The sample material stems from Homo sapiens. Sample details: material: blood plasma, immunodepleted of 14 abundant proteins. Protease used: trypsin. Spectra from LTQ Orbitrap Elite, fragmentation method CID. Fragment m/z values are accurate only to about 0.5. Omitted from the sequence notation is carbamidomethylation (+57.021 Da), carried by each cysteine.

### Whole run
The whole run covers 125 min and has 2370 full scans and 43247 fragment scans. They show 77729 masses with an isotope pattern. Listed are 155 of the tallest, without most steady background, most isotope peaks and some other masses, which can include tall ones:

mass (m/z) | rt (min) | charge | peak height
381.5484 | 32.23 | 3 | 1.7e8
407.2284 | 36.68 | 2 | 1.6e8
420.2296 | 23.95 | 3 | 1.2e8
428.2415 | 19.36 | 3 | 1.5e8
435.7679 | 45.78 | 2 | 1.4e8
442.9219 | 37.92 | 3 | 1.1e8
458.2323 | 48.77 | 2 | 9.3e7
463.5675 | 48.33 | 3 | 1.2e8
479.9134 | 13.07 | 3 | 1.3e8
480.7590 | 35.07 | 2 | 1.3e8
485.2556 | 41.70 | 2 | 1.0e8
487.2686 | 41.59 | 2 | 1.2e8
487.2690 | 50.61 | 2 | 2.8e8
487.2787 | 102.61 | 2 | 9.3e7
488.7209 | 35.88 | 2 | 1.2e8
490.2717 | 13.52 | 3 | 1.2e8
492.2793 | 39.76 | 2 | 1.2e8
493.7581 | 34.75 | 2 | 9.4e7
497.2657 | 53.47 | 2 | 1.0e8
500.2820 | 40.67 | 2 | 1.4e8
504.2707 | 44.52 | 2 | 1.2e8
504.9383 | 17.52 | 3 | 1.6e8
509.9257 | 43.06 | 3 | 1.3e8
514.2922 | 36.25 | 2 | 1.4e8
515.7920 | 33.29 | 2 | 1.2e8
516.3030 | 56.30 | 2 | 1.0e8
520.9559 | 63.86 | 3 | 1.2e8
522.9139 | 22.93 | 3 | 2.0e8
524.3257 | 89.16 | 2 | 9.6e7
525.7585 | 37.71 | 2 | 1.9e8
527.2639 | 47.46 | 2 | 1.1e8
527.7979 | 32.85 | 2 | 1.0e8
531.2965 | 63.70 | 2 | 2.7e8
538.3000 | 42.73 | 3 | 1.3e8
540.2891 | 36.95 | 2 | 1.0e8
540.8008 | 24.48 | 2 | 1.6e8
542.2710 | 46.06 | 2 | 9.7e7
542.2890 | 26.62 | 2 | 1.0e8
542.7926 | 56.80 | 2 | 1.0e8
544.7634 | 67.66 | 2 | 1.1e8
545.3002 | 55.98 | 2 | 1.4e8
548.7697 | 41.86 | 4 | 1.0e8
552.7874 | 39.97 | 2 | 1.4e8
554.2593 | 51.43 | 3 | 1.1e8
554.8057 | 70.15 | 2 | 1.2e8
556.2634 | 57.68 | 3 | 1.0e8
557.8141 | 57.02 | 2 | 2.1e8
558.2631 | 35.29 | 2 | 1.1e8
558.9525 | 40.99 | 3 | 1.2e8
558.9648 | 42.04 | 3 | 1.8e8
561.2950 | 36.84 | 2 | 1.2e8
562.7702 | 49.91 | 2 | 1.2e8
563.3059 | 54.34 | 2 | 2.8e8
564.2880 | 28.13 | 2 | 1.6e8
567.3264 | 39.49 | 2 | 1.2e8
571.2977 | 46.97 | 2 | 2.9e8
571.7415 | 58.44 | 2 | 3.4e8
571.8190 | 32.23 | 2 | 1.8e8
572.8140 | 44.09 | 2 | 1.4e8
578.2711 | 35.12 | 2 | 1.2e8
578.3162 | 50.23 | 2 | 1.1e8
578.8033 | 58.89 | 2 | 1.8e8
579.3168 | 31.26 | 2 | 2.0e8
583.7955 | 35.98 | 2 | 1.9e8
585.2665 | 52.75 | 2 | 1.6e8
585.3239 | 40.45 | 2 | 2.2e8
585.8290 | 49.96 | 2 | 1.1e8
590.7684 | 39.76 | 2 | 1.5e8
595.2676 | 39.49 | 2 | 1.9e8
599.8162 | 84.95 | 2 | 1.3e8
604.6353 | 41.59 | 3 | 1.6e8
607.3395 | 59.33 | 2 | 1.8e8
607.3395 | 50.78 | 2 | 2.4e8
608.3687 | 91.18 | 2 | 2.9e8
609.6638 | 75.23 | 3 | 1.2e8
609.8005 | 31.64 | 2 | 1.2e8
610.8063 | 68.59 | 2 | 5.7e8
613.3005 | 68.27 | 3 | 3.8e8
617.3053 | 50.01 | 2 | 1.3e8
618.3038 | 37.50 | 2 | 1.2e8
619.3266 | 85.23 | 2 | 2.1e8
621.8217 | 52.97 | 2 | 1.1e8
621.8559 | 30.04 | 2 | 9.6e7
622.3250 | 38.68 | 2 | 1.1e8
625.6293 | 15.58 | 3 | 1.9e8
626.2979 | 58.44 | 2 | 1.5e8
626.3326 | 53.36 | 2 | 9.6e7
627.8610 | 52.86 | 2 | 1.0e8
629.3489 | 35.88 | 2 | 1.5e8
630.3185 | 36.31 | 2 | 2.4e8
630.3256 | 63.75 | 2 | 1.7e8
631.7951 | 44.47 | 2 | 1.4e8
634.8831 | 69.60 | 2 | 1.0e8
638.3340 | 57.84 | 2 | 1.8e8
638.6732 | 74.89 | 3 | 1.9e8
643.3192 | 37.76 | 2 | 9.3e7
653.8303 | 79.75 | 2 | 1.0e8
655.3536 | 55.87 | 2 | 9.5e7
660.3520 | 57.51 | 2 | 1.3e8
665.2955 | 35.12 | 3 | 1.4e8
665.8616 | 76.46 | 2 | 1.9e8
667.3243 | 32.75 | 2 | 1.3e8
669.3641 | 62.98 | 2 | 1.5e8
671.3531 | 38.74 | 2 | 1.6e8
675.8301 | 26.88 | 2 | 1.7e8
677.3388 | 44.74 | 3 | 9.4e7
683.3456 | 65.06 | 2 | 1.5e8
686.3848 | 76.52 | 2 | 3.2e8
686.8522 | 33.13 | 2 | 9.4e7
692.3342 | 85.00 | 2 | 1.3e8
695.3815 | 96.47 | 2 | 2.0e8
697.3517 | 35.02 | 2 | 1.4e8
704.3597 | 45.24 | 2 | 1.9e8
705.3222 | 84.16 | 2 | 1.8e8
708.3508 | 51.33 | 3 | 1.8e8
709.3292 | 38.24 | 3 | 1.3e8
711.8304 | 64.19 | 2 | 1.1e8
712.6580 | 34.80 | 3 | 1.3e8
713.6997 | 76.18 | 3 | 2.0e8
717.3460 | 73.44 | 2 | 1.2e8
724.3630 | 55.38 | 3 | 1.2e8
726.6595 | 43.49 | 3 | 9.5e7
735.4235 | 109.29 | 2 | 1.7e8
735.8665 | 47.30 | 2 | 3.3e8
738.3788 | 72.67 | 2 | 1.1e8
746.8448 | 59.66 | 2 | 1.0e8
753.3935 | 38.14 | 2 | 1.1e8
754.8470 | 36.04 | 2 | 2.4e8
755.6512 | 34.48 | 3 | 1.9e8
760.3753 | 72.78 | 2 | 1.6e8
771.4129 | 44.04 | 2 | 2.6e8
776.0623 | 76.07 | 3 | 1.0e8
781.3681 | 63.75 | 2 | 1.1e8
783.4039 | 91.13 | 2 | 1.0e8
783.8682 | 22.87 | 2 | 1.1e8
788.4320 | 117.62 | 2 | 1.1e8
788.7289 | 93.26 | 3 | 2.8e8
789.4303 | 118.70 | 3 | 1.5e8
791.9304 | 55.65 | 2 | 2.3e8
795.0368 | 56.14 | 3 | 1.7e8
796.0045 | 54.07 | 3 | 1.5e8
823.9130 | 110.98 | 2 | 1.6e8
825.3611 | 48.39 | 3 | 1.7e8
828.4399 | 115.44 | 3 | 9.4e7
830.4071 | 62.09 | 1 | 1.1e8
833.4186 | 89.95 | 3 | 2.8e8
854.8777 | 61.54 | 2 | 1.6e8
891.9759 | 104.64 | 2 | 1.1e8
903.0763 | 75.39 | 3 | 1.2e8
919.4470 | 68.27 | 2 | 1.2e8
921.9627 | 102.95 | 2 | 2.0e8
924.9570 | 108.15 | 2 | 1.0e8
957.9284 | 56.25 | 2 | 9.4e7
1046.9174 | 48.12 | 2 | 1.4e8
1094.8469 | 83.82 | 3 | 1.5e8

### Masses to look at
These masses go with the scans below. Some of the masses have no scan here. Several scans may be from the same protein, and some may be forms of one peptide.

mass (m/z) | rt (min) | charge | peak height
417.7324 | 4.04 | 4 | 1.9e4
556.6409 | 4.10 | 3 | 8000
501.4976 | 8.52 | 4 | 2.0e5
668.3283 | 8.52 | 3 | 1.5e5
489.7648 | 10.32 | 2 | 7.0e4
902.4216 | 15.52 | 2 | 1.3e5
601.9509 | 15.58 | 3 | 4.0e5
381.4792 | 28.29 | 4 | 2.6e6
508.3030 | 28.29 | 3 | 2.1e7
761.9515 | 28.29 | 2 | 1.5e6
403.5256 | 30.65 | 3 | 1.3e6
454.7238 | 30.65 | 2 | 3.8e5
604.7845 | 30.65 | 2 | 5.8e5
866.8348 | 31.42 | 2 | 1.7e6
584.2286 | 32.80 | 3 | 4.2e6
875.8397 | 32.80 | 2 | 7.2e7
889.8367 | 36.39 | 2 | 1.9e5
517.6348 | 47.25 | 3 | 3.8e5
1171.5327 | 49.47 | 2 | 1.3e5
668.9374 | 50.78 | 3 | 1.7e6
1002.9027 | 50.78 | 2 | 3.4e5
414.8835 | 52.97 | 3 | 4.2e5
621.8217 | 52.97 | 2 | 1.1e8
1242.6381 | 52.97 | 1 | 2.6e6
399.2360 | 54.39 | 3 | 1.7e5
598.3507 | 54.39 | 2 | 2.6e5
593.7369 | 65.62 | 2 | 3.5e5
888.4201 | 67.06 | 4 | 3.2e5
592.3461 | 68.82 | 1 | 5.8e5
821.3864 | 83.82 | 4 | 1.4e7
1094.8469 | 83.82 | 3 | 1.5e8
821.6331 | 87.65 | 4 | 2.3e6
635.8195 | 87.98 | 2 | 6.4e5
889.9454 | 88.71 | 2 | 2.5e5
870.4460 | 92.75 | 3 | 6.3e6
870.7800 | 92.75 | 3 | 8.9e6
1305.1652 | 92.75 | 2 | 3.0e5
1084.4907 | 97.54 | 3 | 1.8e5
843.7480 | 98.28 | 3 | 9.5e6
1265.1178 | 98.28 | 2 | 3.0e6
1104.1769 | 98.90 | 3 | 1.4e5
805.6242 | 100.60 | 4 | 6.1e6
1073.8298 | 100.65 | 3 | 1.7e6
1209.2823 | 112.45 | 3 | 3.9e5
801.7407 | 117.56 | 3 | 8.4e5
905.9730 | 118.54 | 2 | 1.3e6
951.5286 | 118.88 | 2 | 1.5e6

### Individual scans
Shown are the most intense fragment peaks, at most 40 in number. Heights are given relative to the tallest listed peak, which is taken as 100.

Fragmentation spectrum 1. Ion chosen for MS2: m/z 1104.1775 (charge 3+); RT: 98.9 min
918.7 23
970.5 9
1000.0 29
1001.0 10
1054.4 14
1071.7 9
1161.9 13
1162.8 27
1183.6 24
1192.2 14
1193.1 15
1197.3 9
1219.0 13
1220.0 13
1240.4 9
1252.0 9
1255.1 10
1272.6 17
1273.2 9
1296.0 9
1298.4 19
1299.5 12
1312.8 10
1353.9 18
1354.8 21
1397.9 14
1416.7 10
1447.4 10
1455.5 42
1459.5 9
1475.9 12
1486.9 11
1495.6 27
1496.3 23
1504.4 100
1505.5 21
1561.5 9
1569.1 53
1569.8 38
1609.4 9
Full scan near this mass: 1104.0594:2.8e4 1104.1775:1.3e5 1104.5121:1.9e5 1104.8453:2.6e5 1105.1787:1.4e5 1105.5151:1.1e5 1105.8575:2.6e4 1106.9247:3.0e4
Suggested sequence: not identified

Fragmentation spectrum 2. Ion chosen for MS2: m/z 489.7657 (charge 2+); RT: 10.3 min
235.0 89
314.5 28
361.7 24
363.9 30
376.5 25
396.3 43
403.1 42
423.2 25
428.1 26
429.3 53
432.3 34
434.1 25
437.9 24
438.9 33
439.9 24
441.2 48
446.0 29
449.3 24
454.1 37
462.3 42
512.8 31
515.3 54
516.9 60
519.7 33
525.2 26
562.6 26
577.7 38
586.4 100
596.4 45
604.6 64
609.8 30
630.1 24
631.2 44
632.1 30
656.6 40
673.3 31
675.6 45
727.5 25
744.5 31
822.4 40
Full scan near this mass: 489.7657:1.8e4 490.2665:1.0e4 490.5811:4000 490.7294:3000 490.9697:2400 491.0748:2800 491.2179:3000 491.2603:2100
Suggested sequence: PHASASRPR, 99%
Source protein: Apolipoprotein L1 (APOL1, O14791)
What each peak is:
m/z 235.0: b2
m/z 428.1: y3
m/z 441.2: y8^2
m/z 515.3: y4
m/z 586.4: y5
m/z 673.3: y6
m/z 727.5: y7-17
m/z 744.5: y7

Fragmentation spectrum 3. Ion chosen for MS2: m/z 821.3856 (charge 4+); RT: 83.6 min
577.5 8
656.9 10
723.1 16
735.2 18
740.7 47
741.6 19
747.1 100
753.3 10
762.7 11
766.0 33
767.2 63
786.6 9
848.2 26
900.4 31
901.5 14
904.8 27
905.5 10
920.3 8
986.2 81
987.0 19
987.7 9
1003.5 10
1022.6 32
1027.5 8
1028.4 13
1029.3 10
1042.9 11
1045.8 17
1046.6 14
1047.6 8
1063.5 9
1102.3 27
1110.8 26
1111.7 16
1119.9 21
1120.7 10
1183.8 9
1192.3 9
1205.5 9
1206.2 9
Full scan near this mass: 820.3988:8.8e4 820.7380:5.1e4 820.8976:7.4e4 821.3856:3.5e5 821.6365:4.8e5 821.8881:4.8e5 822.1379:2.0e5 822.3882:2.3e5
Suggested sequence: SLGPNSCSANGPGLYLIHGPNLYCYSDVEK, 90%
Source protein: Hemopexin (HPX, P02790)
What each peak is:
m/z 577.5: y5
m/z 723.1: y12^2
m/z 740.7: y6
m/z 741.6: y6 iso1
m/z 747.1: y19^3
m/z 766.0: y20^3
m/z 848.2: y14^2
m/z 900.4: y7
m/z 901.5: y7 iso1
m/z 904.8: y15^2
m/z 920.3: b18^2
m/z 986.2: y16^2
m/z 1042.9: y17^2
m/z 1063.5: y8
m/z 1110.8: b22^2 or y19-18^2
m/z 1119.9: y19^2
m/z 1192.3: b23^2
m/z 1205.5: y21^2

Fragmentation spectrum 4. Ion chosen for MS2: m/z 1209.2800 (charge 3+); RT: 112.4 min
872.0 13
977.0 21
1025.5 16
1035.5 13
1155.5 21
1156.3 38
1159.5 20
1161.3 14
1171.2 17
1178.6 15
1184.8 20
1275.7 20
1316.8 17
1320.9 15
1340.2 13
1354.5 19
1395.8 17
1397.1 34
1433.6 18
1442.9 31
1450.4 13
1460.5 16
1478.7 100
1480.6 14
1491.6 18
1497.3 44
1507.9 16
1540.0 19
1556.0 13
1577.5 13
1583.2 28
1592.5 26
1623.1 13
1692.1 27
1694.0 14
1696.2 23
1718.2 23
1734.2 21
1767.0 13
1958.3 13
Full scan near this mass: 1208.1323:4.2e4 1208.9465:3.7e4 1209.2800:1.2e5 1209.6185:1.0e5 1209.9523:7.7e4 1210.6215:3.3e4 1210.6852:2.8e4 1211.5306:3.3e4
Suggested sequence: DKAQNLYQELLTQEGQASFQGLKDN[+0.9840]VFDGLVR, 60% or DKAQNLYQELLTQEGQASFQ[+0.9840]GLKDNVFDGLVR, 5%
Too few site-determining ions to place the modification firmly.
Source protein: Apolipoprotein B-100 (APOB, P04114), if the peptide is right
What each peak is (first sequence):
m/z 1035.5: y9
m/z 1155.5: y21^2
m/z 1171.2: y31^3
m/z 1397.1: y25^2
m/z 1478.7: y26^2
m/z 1592.5: y28^2
m/z 1692.1: y30^2
m/z 1767.0: y16

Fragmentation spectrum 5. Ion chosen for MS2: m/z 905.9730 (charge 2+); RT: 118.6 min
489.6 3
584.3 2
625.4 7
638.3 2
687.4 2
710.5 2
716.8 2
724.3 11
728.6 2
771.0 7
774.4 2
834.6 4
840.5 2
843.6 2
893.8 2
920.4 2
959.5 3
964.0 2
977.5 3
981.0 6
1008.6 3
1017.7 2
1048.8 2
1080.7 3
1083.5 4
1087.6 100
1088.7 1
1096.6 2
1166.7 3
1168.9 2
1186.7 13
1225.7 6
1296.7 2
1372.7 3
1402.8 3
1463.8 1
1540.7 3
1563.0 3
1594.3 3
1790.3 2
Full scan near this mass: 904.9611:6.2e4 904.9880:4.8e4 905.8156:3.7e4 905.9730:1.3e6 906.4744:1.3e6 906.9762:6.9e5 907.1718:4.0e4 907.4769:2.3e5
Suggested sequence: [+27.9949]-EIPAWVPFDPAAQITK, 40%
Source protein: Zinc-alpha-2-glycoprotein (AZGP1, P25311), if the peptide is right
What each peak is:
m/z 625.4: b5
m/z 724.3: b6
m/z 728.6: y7
m/z 771.0: y14^2
m/z 1083.5: b9
m/z 1087.6: y10
m/z 1088.7: y10 iso1
m/z 1186.7: y11
m/z 1372.7: y12
m/z 1540.7: y14

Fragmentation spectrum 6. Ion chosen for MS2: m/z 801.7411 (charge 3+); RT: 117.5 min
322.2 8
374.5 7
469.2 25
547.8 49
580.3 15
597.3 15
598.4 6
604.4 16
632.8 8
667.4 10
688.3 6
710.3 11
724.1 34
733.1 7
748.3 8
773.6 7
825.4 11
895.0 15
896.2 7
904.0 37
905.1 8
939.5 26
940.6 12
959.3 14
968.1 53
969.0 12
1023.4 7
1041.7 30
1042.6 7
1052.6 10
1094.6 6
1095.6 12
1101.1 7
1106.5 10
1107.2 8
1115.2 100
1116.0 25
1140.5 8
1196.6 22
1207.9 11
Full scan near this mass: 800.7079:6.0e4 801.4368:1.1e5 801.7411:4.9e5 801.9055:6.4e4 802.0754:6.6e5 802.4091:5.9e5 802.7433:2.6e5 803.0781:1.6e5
Suggested sequence: HVEDVPAFQALGSLNDLQFFR, 99%
Source protein: Zinc-alpha-2-glycoprotein (AZGP1, P25311)
What each peak is:
m/z 322.2: y2
m/z 469.2: y3
m/z 547.8: b10^2
m/z 580.3: b5
m/z 597.3: y4
m/z 598.4: y4 iso1
m/z 604.4: b11^2
m/z 632.8: b12^2
m/z 667.4: b13-18^2
m/z 710.3: y5
m/z 724.1: b14-18^2
m/z 733.1: b14^2
m/z 748.3: b7
m/z 825.4: y6
m/z 895.0: b17-18^2
m/z 904.0: b17^2
m/z 939.5: y7
m/z 940.6: y7 iso1
m/z 968.1: b18^2
m/z 1023.4: b9
m/z 1041.7: b19^2
m/z 1052.6: y8
m/z 1094.6: b10
m/z 1106.5: b20-17^2 or b20-18^2
m/z 1115.2: b20^2
m/z 1196.6: y10

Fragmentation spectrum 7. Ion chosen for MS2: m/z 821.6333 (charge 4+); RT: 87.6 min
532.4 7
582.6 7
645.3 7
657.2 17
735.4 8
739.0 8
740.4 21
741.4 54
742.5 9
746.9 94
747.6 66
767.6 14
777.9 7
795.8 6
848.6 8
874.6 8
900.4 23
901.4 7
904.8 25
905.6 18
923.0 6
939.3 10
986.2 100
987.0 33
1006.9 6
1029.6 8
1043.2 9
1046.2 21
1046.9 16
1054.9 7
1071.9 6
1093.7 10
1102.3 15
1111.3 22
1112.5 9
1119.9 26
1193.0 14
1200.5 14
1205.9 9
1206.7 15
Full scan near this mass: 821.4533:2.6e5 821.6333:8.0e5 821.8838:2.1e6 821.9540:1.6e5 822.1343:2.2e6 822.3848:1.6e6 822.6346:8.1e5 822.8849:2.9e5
Against scan 3, the neutral mass is about 0.99 Da heavier. Recurring here: that scan's y6, y7, y15^2, y16^2, y19^2, y19^3 and y21^2.
Suggested sequence: SLGPNSCSAN[+0.9840]GPGLYLIHGPNLYCYSDVEK, 70% or SLGPN[+0.9840]SCSANGPGLYLIHGPNLYCYSDVEK, 10% or SLGPNSCSANGPGLYLIHGPN[+0.9840]LYCYSDVEK, 5%
Too few site-determining ions to place the modification firmly.
Source protein: Hemopexin (HPX, P02790)
What each peak is (first sequence):
m/z 532.4: y8^2
m/z 739.0: b15^2
m/z 740.4: y6
m/z 746.9: y19^3
m/z 874.6: b9
m/z 900.4: y7
m/z 901.4: y7 iso1
m/z 904.8: y15^2
m/z 939.3: y25^3
m/z 986.2: y16^2
m/z 1054.9: b21^2
m/z 1102.3: b22-18^2
m/z 1111.3: b22^2
m/z 1119.9: y19^2
m/z 1193.0: b23^2
m/z 1200.5: b13
m/z 1205.9: y21^2

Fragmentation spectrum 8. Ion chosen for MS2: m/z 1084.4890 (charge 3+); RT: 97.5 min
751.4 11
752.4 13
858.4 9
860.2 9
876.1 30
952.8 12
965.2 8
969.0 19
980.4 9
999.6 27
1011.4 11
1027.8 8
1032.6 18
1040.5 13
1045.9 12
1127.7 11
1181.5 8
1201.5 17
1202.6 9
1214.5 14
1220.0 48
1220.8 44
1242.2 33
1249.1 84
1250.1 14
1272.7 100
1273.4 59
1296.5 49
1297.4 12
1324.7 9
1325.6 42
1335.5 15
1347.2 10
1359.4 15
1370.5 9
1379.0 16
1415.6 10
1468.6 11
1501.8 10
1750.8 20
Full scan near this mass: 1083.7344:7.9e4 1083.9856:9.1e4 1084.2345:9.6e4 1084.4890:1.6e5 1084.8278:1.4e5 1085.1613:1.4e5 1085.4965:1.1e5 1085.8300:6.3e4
Suggested sequence: DGWHSWPIAHQWPQGPSAVDAAFSW[+31.9898]EEK, 30%
Source protein: Hemopexin (HPX, P02790), if the peptide is right
What each peak is:
m/z 876.1: y16^2
m/z 965.2: y25^3
m/z 969.0: y17^2
m/z 999.6: y8
m/z 1242.2: y22^2
m/z 1335.5: y23^2
m/z 1379.0: y24^2
m/z 1415.6: b25-17^2 or b25-18^2
m/z 1468.6: y13
m/z 1501.8: b12
m/z 1750.8: y16

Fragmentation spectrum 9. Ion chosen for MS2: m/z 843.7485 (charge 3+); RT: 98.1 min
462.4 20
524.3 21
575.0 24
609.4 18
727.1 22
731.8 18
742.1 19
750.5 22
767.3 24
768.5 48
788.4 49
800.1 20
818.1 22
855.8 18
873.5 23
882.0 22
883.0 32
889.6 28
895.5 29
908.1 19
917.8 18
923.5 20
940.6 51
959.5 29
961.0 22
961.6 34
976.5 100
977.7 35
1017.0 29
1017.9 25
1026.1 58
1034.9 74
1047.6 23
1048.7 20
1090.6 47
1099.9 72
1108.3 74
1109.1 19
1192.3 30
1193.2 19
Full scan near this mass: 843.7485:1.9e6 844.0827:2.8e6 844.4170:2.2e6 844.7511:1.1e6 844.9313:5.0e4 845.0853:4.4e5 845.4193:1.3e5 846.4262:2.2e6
Suggested sequence: NSLFFSAQPFEITASTNNEGNLK, 99%
Source protein: Apolipoprotein B-100 (APOB, P04114)
What each peak is:
m/z 462.4: b4
m/z 524.3: y10^2
m/z 575.0: y11^2
m/z 609.4: b5
m/z 742.1: b13^2
m/z 750.5: b7-17
m/z 768.5: b14-18^2
m/z 788.4: y7
m/z 818.1: y15^2
m/z 882.0: y16^2
m/z 889.6: y8
m/z 895.5: b8
m/z 917.8: y17^2
m/z 959.5: y9-17
m/z 961.0: y18^2
m/z 976.5: y9
m/z 977.7: y9 iso1
m/z 1034.9: y19^2
m/z 1047.6: y10
m/z 1108.3: y20^2
m/z 1192.3: b22^2

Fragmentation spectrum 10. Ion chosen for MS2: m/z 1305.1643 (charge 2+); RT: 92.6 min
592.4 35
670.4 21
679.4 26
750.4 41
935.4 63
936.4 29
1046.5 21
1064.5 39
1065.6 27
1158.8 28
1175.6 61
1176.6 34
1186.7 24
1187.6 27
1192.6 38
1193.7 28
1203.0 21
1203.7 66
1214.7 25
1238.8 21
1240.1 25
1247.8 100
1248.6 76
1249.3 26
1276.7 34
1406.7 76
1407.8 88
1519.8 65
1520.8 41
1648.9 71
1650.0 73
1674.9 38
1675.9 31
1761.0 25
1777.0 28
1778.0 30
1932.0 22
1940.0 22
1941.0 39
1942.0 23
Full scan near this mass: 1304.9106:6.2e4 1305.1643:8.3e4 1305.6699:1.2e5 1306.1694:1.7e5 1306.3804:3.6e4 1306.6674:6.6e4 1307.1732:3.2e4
Suggested sequence: DKAQNLYQELLTQEGQASFQGLK, 99%
Source protein: Apolipoprotein B-100 (APOB, P04114)
What each peak is:
m/z 592.4: y5
m/z 670.4: b6
m/z 679.4: y6
m/z 750.4: y7
m/z 935.4: y9
m/z 936.4: y9 iso1
m/z 1046.5: y10-18
m/z 1064.5: y10
m/z 1065.6: y10 iso1
m/z 1186.7: b10-17
m/z 1192.6: y11
m/z 1193.7: y11 iso1
m/z 1203.7: b10
m/z 1238.8: y22-18^2
m/z 1247.8: y22^2
m/z 1406.7: y13
m/z 1519.8: y14
m/z 1520.8: y14 iso1
m/z 1648.9: y15
m/z 1650.0: y15 iso1
m/z 1674.9: b14
m/z 1675.9: b14 iso1
m/z 1777.0: y16
m/z 1778.0: y16 iso1
m/z 1940.0: y17

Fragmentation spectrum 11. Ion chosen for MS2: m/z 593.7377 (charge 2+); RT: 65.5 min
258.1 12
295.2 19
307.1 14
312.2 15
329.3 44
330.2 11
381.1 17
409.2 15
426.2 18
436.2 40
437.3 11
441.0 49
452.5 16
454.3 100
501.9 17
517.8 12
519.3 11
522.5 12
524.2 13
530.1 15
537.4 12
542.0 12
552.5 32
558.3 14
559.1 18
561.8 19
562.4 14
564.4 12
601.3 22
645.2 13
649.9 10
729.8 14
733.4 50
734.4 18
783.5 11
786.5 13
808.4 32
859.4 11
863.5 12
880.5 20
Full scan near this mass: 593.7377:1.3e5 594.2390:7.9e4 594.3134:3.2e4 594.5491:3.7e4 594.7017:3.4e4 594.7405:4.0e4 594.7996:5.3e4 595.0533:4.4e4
Suggested sequence: [+27.9949]-DYFM[+15.9949]PCPGR, 85%
Source protein: Hemopexin (HPX, P02790)
What each peak is:
m/z 307.1: b2
m/z 329.3: y3
m/z 426.2: a3
m/z 436.2: b3-18
m/z 437.3: b3-18 iso1
m/z 441.0: y7^2
m/z 454.3: b3
m/z 522.5: y8^2
m/z 601.3: b4
m/z 733.4: y6
m/z 734.4: y6 iso1
m/z 880.5: y7

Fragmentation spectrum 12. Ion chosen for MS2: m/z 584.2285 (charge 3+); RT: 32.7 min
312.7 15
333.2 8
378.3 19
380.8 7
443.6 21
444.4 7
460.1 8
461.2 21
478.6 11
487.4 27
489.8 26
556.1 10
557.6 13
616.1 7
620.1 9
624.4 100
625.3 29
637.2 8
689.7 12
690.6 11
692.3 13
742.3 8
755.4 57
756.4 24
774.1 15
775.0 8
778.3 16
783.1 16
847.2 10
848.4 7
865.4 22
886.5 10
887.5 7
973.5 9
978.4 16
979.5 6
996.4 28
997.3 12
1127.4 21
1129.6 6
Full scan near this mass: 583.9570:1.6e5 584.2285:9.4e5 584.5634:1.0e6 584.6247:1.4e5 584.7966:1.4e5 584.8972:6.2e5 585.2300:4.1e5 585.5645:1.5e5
Suggested sequence: ADGESCSASMMYQEGK, 99%
Source protein: Antithrombin-III (SERPINC1, P01008)
What each peak is:
m/z 312.7: y5^2
m/z 333.2: y3
m/z 378.3: y6^2
m/z 380.8: b8-18^2
m/z 460.1: b5
m/z 461.2: y4
m/z 487.4: y8^2
m/z 489.8: b10-18^2
m/z 620.1: b6
m/z 624.4: y5
m/z 625.3: y5 iso1
m/z 689.7: y12^2
m/z 755.4: y6
m/z 756.4: y6 iso1
m/z 774.1: y14-18^2 or b14^2
m/z 778.3: b8
m/z 783.1: y14^2
m/z 865.4: b9
m/z 886.5: y7
m/z 973.5: y8
m/z 978.4: b10-18
m/z 979.5: b10-18 iso1
m/z 996.4: b10
m/z 997.3: b10 iso1
m/z 1127.4: b11

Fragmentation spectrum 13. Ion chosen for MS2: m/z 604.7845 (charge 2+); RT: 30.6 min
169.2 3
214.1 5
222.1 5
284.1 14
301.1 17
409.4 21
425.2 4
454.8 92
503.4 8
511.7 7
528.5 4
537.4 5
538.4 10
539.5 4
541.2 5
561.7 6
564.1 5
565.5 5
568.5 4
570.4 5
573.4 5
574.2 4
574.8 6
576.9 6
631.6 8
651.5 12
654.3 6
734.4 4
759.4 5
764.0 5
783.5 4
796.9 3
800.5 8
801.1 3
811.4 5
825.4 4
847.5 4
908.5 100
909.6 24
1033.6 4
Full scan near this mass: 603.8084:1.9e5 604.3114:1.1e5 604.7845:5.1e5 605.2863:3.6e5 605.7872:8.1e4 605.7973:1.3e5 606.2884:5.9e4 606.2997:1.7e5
Suggested sequence: WNPCLEPHR, 99%
Source protein: Biotinidase (BTD, P43251)
What each peak is:
m/z 301.1: b2
m/z 409.4: y3
m/z 454.8: y7^2
m/z 538.4: y4
m/z 539.5: y4 iso1
m/z 651.5: y5
m/z 783.5: b6-17
m/z 800.5: b6
m/z 811.4: y6
m/z 908.5: y7
m/z 909.6: y7 iso1

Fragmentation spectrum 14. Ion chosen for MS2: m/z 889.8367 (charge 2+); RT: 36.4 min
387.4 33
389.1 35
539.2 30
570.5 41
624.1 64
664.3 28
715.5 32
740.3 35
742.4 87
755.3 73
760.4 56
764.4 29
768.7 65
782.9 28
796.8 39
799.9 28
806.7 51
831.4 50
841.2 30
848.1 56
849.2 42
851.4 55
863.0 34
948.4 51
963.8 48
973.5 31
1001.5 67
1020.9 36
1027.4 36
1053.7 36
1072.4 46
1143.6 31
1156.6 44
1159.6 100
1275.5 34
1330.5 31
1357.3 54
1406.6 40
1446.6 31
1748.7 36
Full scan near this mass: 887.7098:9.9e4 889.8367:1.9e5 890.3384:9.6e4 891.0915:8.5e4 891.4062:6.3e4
Compared with scan 12, this peptide measures about 28.00 Da heavier. The peaks in common include scan 12's y5 and y6. Shifted by that mass, divided by the ion's charge: scan 12's y8 to 1001.5, y14^2 to 796.8.
Suggested sequence: ADGESCSAS[+27.9949]MMYQEGK, 75%
Source protein: Antithrombin-III (SERPINC1, P01008), if the peptide is right
What each peak is:
m/z 624.1: y5
m/z 755.3: y6
m/z 768.7: y13^2
m/z 796.8: y14^2
m/z 1001.5: y8
m/z 1072.4: y9
m/z 1159.6: y10
m/z 1406.6: y12
m/z 1446.6: b13

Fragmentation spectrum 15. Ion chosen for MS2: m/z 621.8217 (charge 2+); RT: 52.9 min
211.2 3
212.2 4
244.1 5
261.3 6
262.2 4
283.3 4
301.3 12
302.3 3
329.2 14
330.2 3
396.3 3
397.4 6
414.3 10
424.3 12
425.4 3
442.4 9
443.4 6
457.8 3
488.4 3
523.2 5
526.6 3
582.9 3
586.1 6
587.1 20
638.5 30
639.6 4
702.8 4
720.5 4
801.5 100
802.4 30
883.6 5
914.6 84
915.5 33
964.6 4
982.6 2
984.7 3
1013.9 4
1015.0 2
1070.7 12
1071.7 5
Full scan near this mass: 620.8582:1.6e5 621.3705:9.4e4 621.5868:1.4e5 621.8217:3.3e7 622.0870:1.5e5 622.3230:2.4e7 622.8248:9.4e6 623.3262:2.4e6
Suggested sequence: ATGVLYDYVNK, 99%
Source protein: Apolipoprotein B-100 (APOB, P04114)
What each peak is:
m/z 212.2: b3-18
m/z 261.3: y2
m/z 301.3: a4
m/z 329.2: b4
m/z 414.3: a5
m/z 424.3: b5-18
m/z 442.4: b5
m/z 457.8: y7^2
m/z 638.5: y5
m/z 639.6: y5 iso1
m/z 720.5: b7
m/z 801.5: y6
m/z 802.4: y6 iso1
m/z 883.6: b8
m/z 914.6: y7
m/z 915.5: y7 iso1
m/z 964.6: b9-18
m/z 982.6: b9
m/z 1070.7: y9
m/z 1071.7: y9 iso1

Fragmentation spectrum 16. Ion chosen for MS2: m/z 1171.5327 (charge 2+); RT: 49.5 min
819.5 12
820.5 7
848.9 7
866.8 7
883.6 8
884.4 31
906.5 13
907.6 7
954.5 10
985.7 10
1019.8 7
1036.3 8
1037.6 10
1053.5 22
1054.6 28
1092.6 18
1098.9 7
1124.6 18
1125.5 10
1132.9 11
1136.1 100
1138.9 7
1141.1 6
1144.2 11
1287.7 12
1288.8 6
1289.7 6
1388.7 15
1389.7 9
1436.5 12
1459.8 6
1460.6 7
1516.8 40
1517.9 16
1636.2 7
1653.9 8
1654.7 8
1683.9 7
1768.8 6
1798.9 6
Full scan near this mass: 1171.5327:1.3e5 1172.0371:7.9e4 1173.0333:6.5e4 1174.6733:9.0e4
Suggested sequence: SALTSDNHGATYAFSGTHYWR, 99%
Source protein: Hemopexin (HPX, P02790)
What each peak is:
m/z 819.5: y6
m/z 820.5: y6 iso1
m/z 883.6: b9
m/z 884.4: y15^2
m/z 906.5: y7
m/z 907.6: y7 iso1
m/z 954.5: b10
m/z 985.7: y17^2
m/z 1036.3: y18^2
m/z 1037.6: b11-18
m/z 1053.5: y8
m/z 1092.6: y19^2
m/z 1124.6: y9
m/z 1125.5: y9 iso1
m/z 1287.7: y10
m/z 1288.8: y10 iso1
m/z 1289.7: b13
m/z 1388.7: y11
m/z 1389.7: y11 iso1
m/z 1459.8: y12
m/z 1516.8: y13
m/z 1517.9: y13 iso1

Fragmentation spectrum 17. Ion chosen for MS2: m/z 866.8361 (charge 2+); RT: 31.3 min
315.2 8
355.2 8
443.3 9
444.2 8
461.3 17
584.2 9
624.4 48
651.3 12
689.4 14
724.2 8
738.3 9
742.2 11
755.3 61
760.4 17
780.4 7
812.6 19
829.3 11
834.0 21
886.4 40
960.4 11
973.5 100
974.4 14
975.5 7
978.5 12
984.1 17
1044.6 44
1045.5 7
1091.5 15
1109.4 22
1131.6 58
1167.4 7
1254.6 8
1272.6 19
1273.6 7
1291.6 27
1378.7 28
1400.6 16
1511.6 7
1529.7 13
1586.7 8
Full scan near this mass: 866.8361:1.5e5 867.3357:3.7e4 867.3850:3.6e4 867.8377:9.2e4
Relative to scan 12, the neutral mass is about 18.01 Da lighter. The peaks in common include scan 12's y4, y5, y6, y7 and y8. Shifted by that mass: that scan's b8 to 760.4, b10 to 978.5, b11 to 1109.4.
Suggested sequence: AD[-18.0106]GESCSASMMYQEGK, 75% or ADGE[-18.0106]SCSASMMYQEGK, 15%
Too few site-determining ions to place the modification firmly.
Source protein: Antithrombin-III (SERPINC1, P01008)
What each peak is (first sequence):
m/z 315.2: y3-18
m/z 355.2: b4
m/z 443.3: y4-18
m/z 461.3: y4
m/z 584.2: b6-18
m/z 624.4: y5
m/z 689.4: b7
m/z 738.3: y6-17
m/z 755.3: y6
m/z 760.4: b8
m/z 829.3: b9-18
m/z 886.4: y7
m/z 960.4: b10-18
m/z 973.5: y8
m/z 974.4: y8 iso1
m/z 978.5: b10
m/z 1044.6: y9
m/z 1045.5: y9 iso1
m/z 1091.5: b11-18
m/z 1109.4: b11
m/z 1131.6: y10
m/z 1254.6: b12-18
m/z 1272.6: b12
m/z 1291.6: y11
m/z 1378.7: y12
m/z 1400.6: b13
m/z 1511.6: b14-18
m/z 1529.7: b14
m/z 1586.7: b15

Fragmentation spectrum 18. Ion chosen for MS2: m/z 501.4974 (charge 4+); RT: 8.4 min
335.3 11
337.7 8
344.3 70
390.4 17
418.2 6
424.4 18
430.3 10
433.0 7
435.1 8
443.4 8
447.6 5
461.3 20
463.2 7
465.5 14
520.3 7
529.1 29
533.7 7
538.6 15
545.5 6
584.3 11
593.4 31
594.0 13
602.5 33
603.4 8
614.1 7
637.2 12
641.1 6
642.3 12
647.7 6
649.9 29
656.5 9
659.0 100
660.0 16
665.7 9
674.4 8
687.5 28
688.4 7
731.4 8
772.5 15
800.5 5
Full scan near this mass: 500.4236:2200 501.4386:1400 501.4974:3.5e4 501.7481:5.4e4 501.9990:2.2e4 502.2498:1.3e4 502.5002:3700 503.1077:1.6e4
Suggested sequence: KATEDEGSEQKIPEATNR, 99%
Source protein: Antithrombin-III (SERPINC1, P01008)
What each peak is:
m/z 337.7: b6^2
m/z 344.3: y6^2
m/z 390.4: y3
m/z 430.3: b4
m/z 443.4: y4-18
m/z 461.3: y4
m/z 529.1: y9^2
m/z 538.6: b10^2 or b15^3
m/z 545.5: b5
m/z 593.4: y10^2
m/z 602.5: b11^2
m/z 637.2: y11^2
m/z 649.9: b12-18^2
m/z 659.0: b12^2
m/z 665.7: y12^2
m/z 674.4: b6
m/z 687.5: y6
m/z 688.4: y6 iso1
m/z 731.4: b7

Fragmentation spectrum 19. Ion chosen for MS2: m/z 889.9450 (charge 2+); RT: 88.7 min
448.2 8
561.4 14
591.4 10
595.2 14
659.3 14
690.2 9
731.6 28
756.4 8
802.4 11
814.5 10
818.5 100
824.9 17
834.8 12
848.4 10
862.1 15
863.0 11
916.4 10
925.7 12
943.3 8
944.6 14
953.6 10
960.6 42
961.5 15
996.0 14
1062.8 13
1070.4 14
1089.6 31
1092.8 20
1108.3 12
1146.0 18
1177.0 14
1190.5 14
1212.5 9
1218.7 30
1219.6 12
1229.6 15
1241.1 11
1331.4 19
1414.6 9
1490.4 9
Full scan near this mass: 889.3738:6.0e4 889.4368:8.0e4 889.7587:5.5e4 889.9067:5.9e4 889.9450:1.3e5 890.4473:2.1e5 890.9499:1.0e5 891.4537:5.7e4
Suggested sequence: VNW[+31.9898]EEEAASGLLTSLK, 35%
Source protein: Apolipoprotein B-100 (APOB, P04114), if the peptide is right
What each peak is:
m/z 448.2: y4
m/z 561.4: y5
m/z 690.2: b5
m/z 731.6: y7
m/z 802.4: b6-17
m/z 818.5: y8
m/z 943.3: b8-18
m/z 960.6: y10
m/z 961.5: b8
m/z 1089.6: y11
m/z 1190.5: a11
m/z 1218.7: y12
m/z 1219.6: y12 iso1

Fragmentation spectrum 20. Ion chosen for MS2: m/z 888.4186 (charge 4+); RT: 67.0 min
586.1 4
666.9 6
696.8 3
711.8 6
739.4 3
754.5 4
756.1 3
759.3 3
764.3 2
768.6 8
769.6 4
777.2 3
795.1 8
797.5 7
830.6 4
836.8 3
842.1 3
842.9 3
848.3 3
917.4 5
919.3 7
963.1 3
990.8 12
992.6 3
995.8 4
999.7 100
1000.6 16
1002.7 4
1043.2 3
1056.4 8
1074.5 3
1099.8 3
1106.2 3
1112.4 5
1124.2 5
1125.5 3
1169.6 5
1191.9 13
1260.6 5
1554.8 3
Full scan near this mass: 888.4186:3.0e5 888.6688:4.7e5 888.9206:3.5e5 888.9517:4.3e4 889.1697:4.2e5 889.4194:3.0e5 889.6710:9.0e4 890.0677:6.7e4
Suggested sequence: KIYMTCPDCPSSIPTDSSNHQVLEAATESLAK, 90%
Source protein: Fetuin-B (FETUB, Q9UGM5)
What each peak is:
m/z 756.1: y14^2
m/z 768.6: b13-18^2
m/z 795.1: y23^3
m/z 797.5: b6
m/z 990.8: y19-18^2
m/z 992.6: b8-17
m/z 999.7: y19^2
m/z 1056.4: y20^2
m/z 1099.8: y21^2
m/z 1169.6: b9
m/z 1191.9: y23^2

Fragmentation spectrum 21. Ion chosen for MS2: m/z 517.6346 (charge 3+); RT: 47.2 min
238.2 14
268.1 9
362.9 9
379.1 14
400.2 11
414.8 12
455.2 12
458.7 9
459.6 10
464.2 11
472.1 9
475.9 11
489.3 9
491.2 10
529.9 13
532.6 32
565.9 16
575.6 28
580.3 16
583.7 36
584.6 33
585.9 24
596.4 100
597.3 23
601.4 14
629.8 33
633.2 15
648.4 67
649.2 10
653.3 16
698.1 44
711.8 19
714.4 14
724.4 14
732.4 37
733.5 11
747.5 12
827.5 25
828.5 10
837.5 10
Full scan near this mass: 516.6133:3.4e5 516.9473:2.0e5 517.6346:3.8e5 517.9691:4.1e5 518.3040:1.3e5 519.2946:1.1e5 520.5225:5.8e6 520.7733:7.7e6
Suggested sequence: [+27.9949]-KVESELIKPINPR, 80%
Source protein: Vitamin K-dependent protein S (PROS1, P07225), if the peptide is right
What each peak is:
m/z 238.2: b2-18
m/z 362.9: y6^2
m/z 455.2: b4-17
m/z 475.9: y8^2
m/z 583.7: b10^2 or y10^2
m/z 596.4: y5
m/z 597.3: y5 iso1
m/z 601.4: b5
m/z 648.4: y11^2
m/z 698.1: y12^2
m/z 714.4: b6
m/z 724.4: y6
m/z 827.5: b7
m/z 828.5: b7 iso1
m/z 837.5: y7

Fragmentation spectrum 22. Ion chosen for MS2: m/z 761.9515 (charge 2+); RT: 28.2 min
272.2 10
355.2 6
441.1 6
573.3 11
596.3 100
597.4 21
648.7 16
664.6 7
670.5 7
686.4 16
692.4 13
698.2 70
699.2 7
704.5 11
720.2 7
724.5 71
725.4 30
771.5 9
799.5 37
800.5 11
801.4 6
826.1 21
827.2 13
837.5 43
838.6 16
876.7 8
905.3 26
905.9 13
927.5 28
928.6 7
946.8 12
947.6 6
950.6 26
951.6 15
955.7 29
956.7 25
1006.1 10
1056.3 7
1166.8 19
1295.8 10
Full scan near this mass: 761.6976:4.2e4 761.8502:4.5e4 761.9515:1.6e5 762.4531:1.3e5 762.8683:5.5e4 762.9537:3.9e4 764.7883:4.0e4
Suggested sequence: KVESELIKPINPR, 99%
Source protein: Vitamin K-dependent protein S (PROS1, P07225)
What each peak is:
m/z 272.2: y2
m/z 573.3: b5
m/z 596.3: y5
m/z 597.4: y5 iso1
m/z 648.7: y11^2
m/z 686.4: b6
m/z 698.2: y12^2
m/z 724.5: y6
m/z 725.4: y6 iso1
m/z 771.5: a7
m/z 799.5: b7
m/z 800.5: b7 iso1
m/z 837.5: y7
m/z 838.6: y7 iso1
m/z 927.5: b8
m/z 928.6: b8 iso1
m/z 950.6: y8
m/z 951.6: y8 iso1
m/z 1166.8: y10
m/z 1295.8: y11

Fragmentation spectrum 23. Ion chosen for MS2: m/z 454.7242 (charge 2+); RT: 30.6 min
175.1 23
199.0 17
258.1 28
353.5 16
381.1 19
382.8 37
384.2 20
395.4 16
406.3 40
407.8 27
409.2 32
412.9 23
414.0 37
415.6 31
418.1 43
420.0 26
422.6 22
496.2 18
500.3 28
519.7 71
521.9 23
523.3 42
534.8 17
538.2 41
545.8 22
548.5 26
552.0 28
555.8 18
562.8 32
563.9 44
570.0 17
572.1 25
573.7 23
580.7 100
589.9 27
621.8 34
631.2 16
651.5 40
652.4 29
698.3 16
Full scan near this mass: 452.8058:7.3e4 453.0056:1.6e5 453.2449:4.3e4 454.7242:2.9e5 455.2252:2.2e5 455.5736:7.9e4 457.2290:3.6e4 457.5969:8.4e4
Relative to scan 13, the neutral mass is about 300.12 Da lighter. The two peak together, so the shorter may have broken off the longer in the ion source. Shared peaks include scan 13's y3, y4 and y5. Shifted by that mass: that scan's b6 to 500.3 (b4 here).
Suggested sequence: PCLEPHR, 98%
Source protein: Biotinidase (BTD, P43251)
What each peak is:
m/z 175.1: y1
m/z 258.1: b2
m/z 406.3: y6^2
m/z 409.2: y3
m/z 500.3: b4
m/z 538.2: y4
m/z 651.5: y5

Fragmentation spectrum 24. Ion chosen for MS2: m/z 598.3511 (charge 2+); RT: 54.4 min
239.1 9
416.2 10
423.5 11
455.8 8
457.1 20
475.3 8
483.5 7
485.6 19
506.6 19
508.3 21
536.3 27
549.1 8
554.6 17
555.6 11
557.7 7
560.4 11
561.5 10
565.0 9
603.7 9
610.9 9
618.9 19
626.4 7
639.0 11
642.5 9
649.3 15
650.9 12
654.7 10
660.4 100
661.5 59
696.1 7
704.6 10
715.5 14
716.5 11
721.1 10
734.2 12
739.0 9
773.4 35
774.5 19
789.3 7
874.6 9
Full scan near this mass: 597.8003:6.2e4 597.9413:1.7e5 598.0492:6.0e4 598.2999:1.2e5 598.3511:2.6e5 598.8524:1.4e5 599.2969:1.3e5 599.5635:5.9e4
Suggested sequence: AITHLPAGIFR, 99%
Source protein: Carboxypeptidase N subunit 2 (CPN2, P22792)
What each peak is:
m/z 455.8: y8^2
m/z 475.3: y4-17
m/z 536.3: b5
m/z 660.4: y6
m/z 773.4: y7
m/z 774.5: y7 iso1
m/z 874.6: b9

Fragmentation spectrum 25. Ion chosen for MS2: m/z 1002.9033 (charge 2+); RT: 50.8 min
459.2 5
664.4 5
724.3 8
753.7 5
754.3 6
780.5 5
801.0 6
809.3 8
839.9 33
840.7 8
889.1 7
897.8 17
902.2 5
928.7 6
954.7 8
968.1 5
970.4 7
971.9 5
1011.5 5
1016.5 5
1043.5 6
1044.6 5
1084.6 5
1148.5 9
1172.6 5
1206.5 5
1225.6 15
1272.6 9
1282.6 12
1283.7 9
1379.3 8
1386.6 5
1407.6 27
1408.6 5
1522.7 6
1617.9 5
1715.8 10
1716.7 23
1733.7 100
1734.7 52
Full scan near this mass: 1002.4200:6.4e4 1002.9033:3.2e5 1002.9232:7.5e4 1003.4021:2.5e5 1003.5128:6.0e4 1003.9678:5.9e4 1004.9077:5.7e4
Suggested sequence: NPDGDSHGPWCYTMDPR, 99%
Source protein: Hepatocyte growth factor-like protein (MST1, P26927)
What each peak is:
m/z 780.5: b8
m/z 839.9: y14^2
m/z 897.8: y15^2
m/z 1206.5: b11-17
m/z 1225.6: y9
m/z 1282.6: y10
m/z 1283.7: y10 iso1
m/z 1386.6: b12
m/z 1715.8: b15-18
m/z 1716.7: b15-17
m/z 1733.7: b15
m/z 1734.7: b15 iso1

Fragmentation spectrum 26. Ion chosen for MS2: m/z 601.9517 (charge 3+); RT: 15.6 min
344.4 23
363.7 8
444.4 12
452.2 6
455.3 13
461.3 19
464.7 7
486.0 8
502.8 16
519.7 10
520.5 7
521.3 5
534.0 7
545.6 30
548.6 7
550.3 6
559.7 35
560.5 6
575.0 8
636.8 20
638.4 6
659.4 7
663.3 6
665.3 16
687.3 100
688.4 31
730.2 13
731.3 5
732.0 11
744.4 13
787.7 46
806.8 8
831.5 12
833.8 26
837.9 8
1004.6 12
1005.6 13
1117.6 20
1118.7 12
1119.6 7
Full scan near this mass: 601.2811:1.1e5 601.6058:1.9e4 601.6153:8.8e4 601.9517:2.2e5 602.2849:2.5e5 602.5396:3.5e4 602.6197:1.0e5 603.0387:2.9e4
Against scan 18, the neutral mass is about 199.13 Da lighter. Shared peaks include scan 18's y4, y6, y6^2, y11^2 and y12^2. Shifted by that mass, divided by the ion's charge: that scan's b11^2 to 502.8 (b9^2 here), b12^2 to 559.7 (b10^2 here).
Suggested sequence: TEDEGSEQKIPEATNR, 99%
Source protein: Antithrombin-III (SERPINC1, P01008)
What each peak is:
m/z 344.4: y6^2
m/z 444.4: y4-17 or y12^3
m/z 461.3: y4
m/z 502.8: b9^2
m/z 550.3: b10-18^2
m/z 559.7: b10^2
m/z 636.8: y11^2
m/z 663.3: b12-18^2
m/z 665.3: y12^2
m/z 687.3: y6
m/z 688.4: y6 iso1
m/z 730.2: y13^2 or b7-18
m/z 787.7: y14^2
m/z 1004.6: b9
m/z 1117.6: b10
m/z 1118.7: b10 iso1

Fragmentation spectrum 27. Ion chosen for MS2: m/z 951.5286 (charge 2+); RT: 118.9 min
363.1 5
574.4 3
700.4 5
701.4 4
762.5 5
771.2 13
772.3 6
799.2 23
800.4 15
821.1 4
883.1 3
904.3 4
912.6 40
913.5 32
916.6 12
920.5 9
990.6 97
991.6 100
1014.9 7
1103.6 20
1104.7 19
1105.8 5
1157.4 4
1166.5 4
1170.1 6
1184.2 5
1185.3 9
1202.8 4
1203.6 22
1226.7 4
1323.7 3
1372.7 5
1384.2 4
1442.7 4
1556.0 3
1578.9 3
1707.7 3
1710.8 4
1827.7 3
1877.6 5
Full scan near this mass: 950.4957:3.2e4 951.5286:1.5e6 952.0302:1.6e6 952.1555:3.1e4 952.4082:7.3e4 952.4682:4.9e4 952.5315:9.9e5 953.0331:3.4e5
Suggested sequence: [+27.9949]-FSVPAGIVIPSFQALTAR, 40%
Source protein: Apolipoprotein B-100 (APOB, P04114), if the peptide is right
What each peak is:
m/z 700.4: b7
m/z 771.2: y15^2
m/z 799.2: b8
m/z 912.6: b9
m/z 990.6: y9
m/z 991.6: b10-18
m/z 1103.6: y10
m/z 1202.8: y11
m/z 1226.7: b12-17
m/z 1372.7: y13
m/z 1442.7: b14
m/z 1556.0: b15
m/z 1710.8: b17-17

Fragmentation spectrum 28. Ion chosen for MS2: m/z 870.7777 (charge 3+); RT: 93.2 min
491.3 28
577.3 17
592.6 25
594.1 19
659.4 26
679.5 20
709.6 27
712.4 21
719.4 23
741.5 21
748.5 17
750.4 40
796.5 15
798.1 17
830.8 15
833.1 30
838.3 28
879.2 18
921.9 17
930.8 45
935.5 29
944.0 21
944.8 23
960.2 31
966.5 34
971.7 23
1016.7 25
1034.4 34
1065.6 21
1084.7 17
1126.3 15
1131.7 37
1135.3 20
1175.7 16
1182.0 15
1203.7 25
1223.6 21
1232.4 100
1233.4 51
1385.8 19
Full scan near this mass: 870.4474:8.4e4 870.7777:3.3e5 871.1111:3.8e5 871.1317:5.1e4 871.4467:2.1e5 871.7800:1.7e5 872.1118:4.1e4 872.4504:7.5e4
Suggested sequence: DKAQNLYQELLTQEGQASFQGLK selected as M+1, 45% or DKAQNLYQELLTQ[+0.9840]EGQASFQGLK, 15% or DKAQN[+0.9840]LYQELLTQEGQASFQGLK, 10% or DKAQNLYQ[+0.9840]ELLTQEGQASFQGLK, 10%
Source protein: Apolipoprotein B-100 (APOB, P04114), if the peptide is right
What each peak is (first sequence):
m/z 592.6: y5
m/z 679.5: y6
m/z 709.6: b12^2
m/z 750.4: y7
m/z 838.3: b14^2
m/z 930.8: b16^2
m/z 935.5: y9
m/z 1203.7: b10
m/z 1232.4: b22^2

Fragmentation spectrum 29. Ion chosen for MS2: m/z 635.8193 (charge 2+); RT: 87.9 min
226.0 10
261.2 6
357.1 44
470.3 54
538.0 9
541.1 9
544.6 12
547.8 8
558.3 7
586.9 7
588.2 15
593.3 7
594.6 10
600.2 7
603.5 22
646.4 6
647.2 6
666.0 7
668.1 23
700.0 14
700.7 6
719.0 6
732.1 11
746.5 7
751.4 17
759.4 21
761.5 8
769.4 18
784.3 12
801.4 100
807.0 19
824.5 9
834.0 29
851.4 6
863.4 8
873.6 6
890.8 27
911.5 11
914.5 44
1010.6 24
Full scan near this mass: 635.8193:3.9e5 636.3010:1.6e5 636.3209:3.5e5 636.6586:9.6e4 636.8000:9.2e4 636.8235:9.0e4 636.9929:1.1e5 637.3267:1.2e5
Suggested sequence: [+27.9949]-ATGVLYDYVNK, 35%
Source protein: Apolipoprotein B-100 (APOB, P04114), if the peptide is right
What each peak is:
m/z 261.2: y2
m/z 357.1: b4
m/z 470.3: b5
m/z 784.3: y6-17
m/z 801.4: y6
m/z 911.5: b8
m/z 914.5: y7
m/z 1010.6: b9

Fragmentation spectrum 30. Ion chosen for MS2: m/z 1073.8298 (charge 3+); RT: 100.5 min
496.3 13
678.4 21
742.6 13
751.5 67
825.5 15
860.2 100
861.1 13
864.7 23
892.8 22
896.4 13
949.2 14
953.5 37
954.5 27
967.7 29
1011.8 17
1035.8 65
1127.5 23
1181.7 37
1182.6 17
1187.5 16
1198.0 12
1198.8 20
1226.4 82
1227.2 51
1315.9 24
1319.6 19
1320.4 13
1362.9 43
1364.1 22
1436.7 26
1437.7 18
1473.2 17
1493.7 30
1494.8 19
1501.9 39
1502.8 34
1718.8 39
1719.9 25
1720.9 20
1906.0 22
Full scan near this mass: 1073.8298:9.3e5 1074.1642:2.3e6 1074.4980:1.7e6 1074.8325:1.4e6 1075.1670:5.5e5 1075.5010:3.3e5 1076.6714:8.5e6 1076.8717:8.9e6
Suggested sequence: DGWHSWPIAHQWPQGPSAVDAAFSWEEK, 90%
Source protein: Hemopexin (HPX, P02790)
What each peak is:
m/z 496.3: b4
m/z 678.4: y5
m/z 751.5: b12^2
m/z 825.5: y6
m/z 860.2: y16^2
m/z 892.8: b15^2
m/z 896.4: y7
m/z 967.7: y8
m/z 1035.8: y27^3
m/z 1127.5: b20^2
m/z 1181.7: y10
m/z 1182.6: y10 iso1
m/z 1187.5: b10
m/z 1198.0: b22^2
m/z 1226.4: y22^2
m/z 1319.6: y23^2
m/z 1362.9: y24^2
m/z 1436.7: y13
m/z 1437.7: y13 iso1
m/z 1493.7: y14
m/z 1494.8: y14 iso1
m/z 1501.9: b12
m/z 1502.8: b12 iso1
m/z 1718.8: y16
m/z 1719.9: y16 iso1

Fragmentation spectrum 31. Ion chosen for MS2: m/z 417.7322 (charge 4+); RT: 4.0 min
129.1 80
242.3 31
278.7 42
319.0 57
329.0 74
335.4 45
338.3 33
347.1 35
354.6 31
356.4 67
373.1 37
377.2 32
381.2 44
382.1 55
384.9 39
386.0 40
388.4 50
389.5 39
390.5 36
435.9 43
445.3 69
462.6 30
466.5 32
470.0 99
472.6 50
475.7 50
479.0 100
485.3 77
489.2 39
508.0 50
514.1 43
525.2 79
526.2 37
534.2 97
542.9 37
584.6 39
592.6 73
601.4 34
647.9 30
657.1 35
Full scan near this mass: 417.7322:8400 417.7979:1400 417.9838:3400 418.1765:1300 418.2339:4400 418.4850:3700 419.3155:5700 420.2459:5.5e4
Suggested sequence: GGKIEVQLKNEHTSK, 99%
Source protein: Vitamin K-dependent protein S (PROS1, P07225)
What each peak is:
m/z 335.4: y3
m/z 356.4: b4
m/z 479.0: y8^2
m/z 485.3: b5
m/z 542.9: y9^2
m/z 584.6: b6
m/z 592.6: y10^2
m/z 601.4: y5
m/z 657.1: y11^2

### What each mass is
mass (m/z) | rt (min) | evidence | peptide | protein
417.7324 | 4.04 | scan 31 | GGKIEVQLKNEHTSK | PROS1
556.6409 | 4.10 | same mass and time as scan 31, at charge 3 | GGKIEVQLKNEHTSK | PROS1
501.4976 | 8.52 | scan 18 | KATEDEGSEQKIPEATNR | SERPINC1
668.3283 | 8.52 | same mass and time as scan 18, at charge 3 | KATEDEGSEQKIPEATNR | SERPINC1
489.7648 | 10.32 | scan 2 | PHASASRPR | APOL1
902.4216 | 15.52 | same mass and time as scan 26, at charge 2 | TEDEGSEQKIPEATNR | SERPINC1
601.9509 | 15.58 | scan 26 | TEDEGSEQKIPEATNR | SERPINC1
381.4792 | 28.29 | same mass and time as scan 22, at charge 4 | KVESELIKPINPR | PROS1
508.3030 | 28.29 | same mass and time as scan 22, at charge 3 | KVESELIKPINPR | PROS1
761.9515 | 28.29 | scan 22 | KVESELIKPINPR | PROS1
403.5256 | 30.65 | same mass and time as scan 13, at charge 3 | WNPCLEPHR | BTD
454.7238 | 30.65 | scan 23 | PCLEPHR | BTD
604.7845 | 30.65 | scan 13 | WNPCLEPHR | BTD
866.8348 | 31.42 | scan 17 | AD[-18.0106]GESCSASMMYQEGK (site uncertain) | SERPINC1
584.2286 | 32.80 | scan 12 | ADGESCSASMMYQEGK | SERPINC1
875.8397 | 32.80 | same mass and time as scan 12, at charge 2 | ADGESCSASMMYQEGK | SERPINC1
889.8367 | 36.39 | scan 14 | ADGESCSAS[+27.9949]MMYQEGK (uncertain) | SERPINC1, if the peptide is right
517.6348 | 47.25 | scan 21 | [+27.9949]-KVESELIKPINPR (uncertain) | PROS1, if the peptide is right
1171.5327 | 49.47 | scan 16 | SALTSDNHGATYAFSGTHYWR | HPX
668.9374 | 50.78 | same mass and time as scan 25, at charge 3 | NPDGDSHGPWCYTMDPR | MST1
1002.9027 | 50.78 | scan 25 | NPDGDSHGPWCYTMDPR | MST1
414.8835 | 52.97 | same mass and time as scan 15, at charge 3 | ATGVLYDYVNK | APOB
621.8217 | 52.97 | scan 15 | ATGVLYDYVNK | APOB
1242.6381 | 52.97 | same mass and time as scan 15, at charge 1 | ATGVLYDYVNK | APOB
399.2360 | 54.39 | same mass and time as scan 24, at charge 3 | AITHLPAGIFR | CPN2
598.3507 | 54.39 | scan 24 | AITHLPAGIFR | CPN2
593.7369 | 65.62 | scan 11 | [+27.9949]-DYFM[+15.9949]PCPGR | HPX
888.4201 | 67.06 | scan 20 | KIYMTCPDCPSSIPTDSSNHQVLEAATESLAK | FETUB
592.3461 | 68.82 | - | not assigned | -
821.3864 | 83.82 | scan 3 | SLGPNSCSANGPGLYLIHGPNLYCYSDVEK | HPX
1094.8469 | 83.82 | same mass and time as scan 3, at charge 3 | SLGPNSCSANGPGLYLIHGPNLYCYSDVEK | HPX
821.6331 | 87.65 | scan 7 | SLGPNSCSAN[+0.9840]GPGLYLIHGPNLYCYSDVEK (site uncertain) | HPX
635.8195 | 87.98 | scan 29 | [+27.9949]-ATGVLYDYVNK (only a guess) | APOB, if the peptide is right
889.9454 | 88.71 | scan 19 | VNW[+31.9898]EEEAASGLLTSLK (only a guess) | APOB, if the peptide is right
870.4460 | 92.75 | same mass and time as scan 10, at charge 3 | DKAQNLYQELLTQEGQASFQGLK | APOB
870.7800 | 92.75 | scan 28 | DKAQNLYQELLTQEGQASFQGLK selected as M+1 (only a guess) | APOB, if the peptide is right
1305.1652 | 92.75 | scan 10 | DKAQNLYQELLTQEGQASFQGLK | APOB
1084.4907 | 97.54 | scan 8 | DGWHSWPIAHQWPQGPSAVDAAFSW[+31.9898]EEK (only a guess) | HPX, if the peptide is right
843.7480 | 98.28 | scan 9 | NSLFFSAQPFEITASTNNEGNLK | APOB
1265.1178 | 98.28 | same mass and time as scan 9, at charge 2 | NSLFFSAQPFEITASTNNEGNLK | APOB
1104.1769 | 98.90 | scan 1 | not assigned | -
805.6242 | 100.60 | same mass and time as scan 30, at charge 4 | DGWHSWPIAHQWPQGPSAVDAAFSWEEK | HPX
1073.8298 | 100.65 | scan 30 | DGWHSWPIAHQWPQGPSAVDAAFSWEEK | HPX
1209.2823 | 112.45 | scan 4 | DKAQNLYQELLTQEGQASFQGLKDN[+0.9840]VFDGLVR (uncertain) | APOB, if the peptide is right
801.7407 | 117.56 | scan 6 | HVEDVPAFQALGSLNDLQFFR | AZGP1
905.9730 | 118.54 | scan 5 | [+27.9949]-EIPAWVPFDPAAQITK (only a guess) | AZGP1, if the peptide is right
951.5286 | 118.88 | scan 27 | [+27.9949]-FSVPAGIVIPSFQALTAR (only a guess) | APOB, if the peptide is right

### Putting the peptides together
- Scans 3, 7, 11, 16 and 30: 4 peptides of Hemopexin (HPX, P02790). These scans cover residues 226-234, 264-284, 290-317 and 412-441 of its 462 residues. Scan 8 may belong here too.
- Scans 9, 10 and 15: 3 peptides of Apolipoprotein B-100 (APOB, P04114). These scans cover residues 3035-3057, 4077-4087 and 4146-4168 of its 4563 residues. Scans 4, 19, 27, 28 and 29 may belong here too.
- Scans 12, 17, 18 and 26: 3 peptides of Antithrombin-III (SERPINC1, P01008). These scans cover residues 61-78 and 274-289 of its 464 residues. Scan 14 may belong here too.
- Scans 13 and 23: 2 peptides of Biotinidase (BTD, P43251). These scans cover residues 140-148 of its 543 residues.
- Scans 22 and 31: 2 peptides of Vitamin K-dependent protein S (PROS1, P07225). These scans cover residues 356-370 and 433-445 of its 676 residues. Scan 21 may belong here too.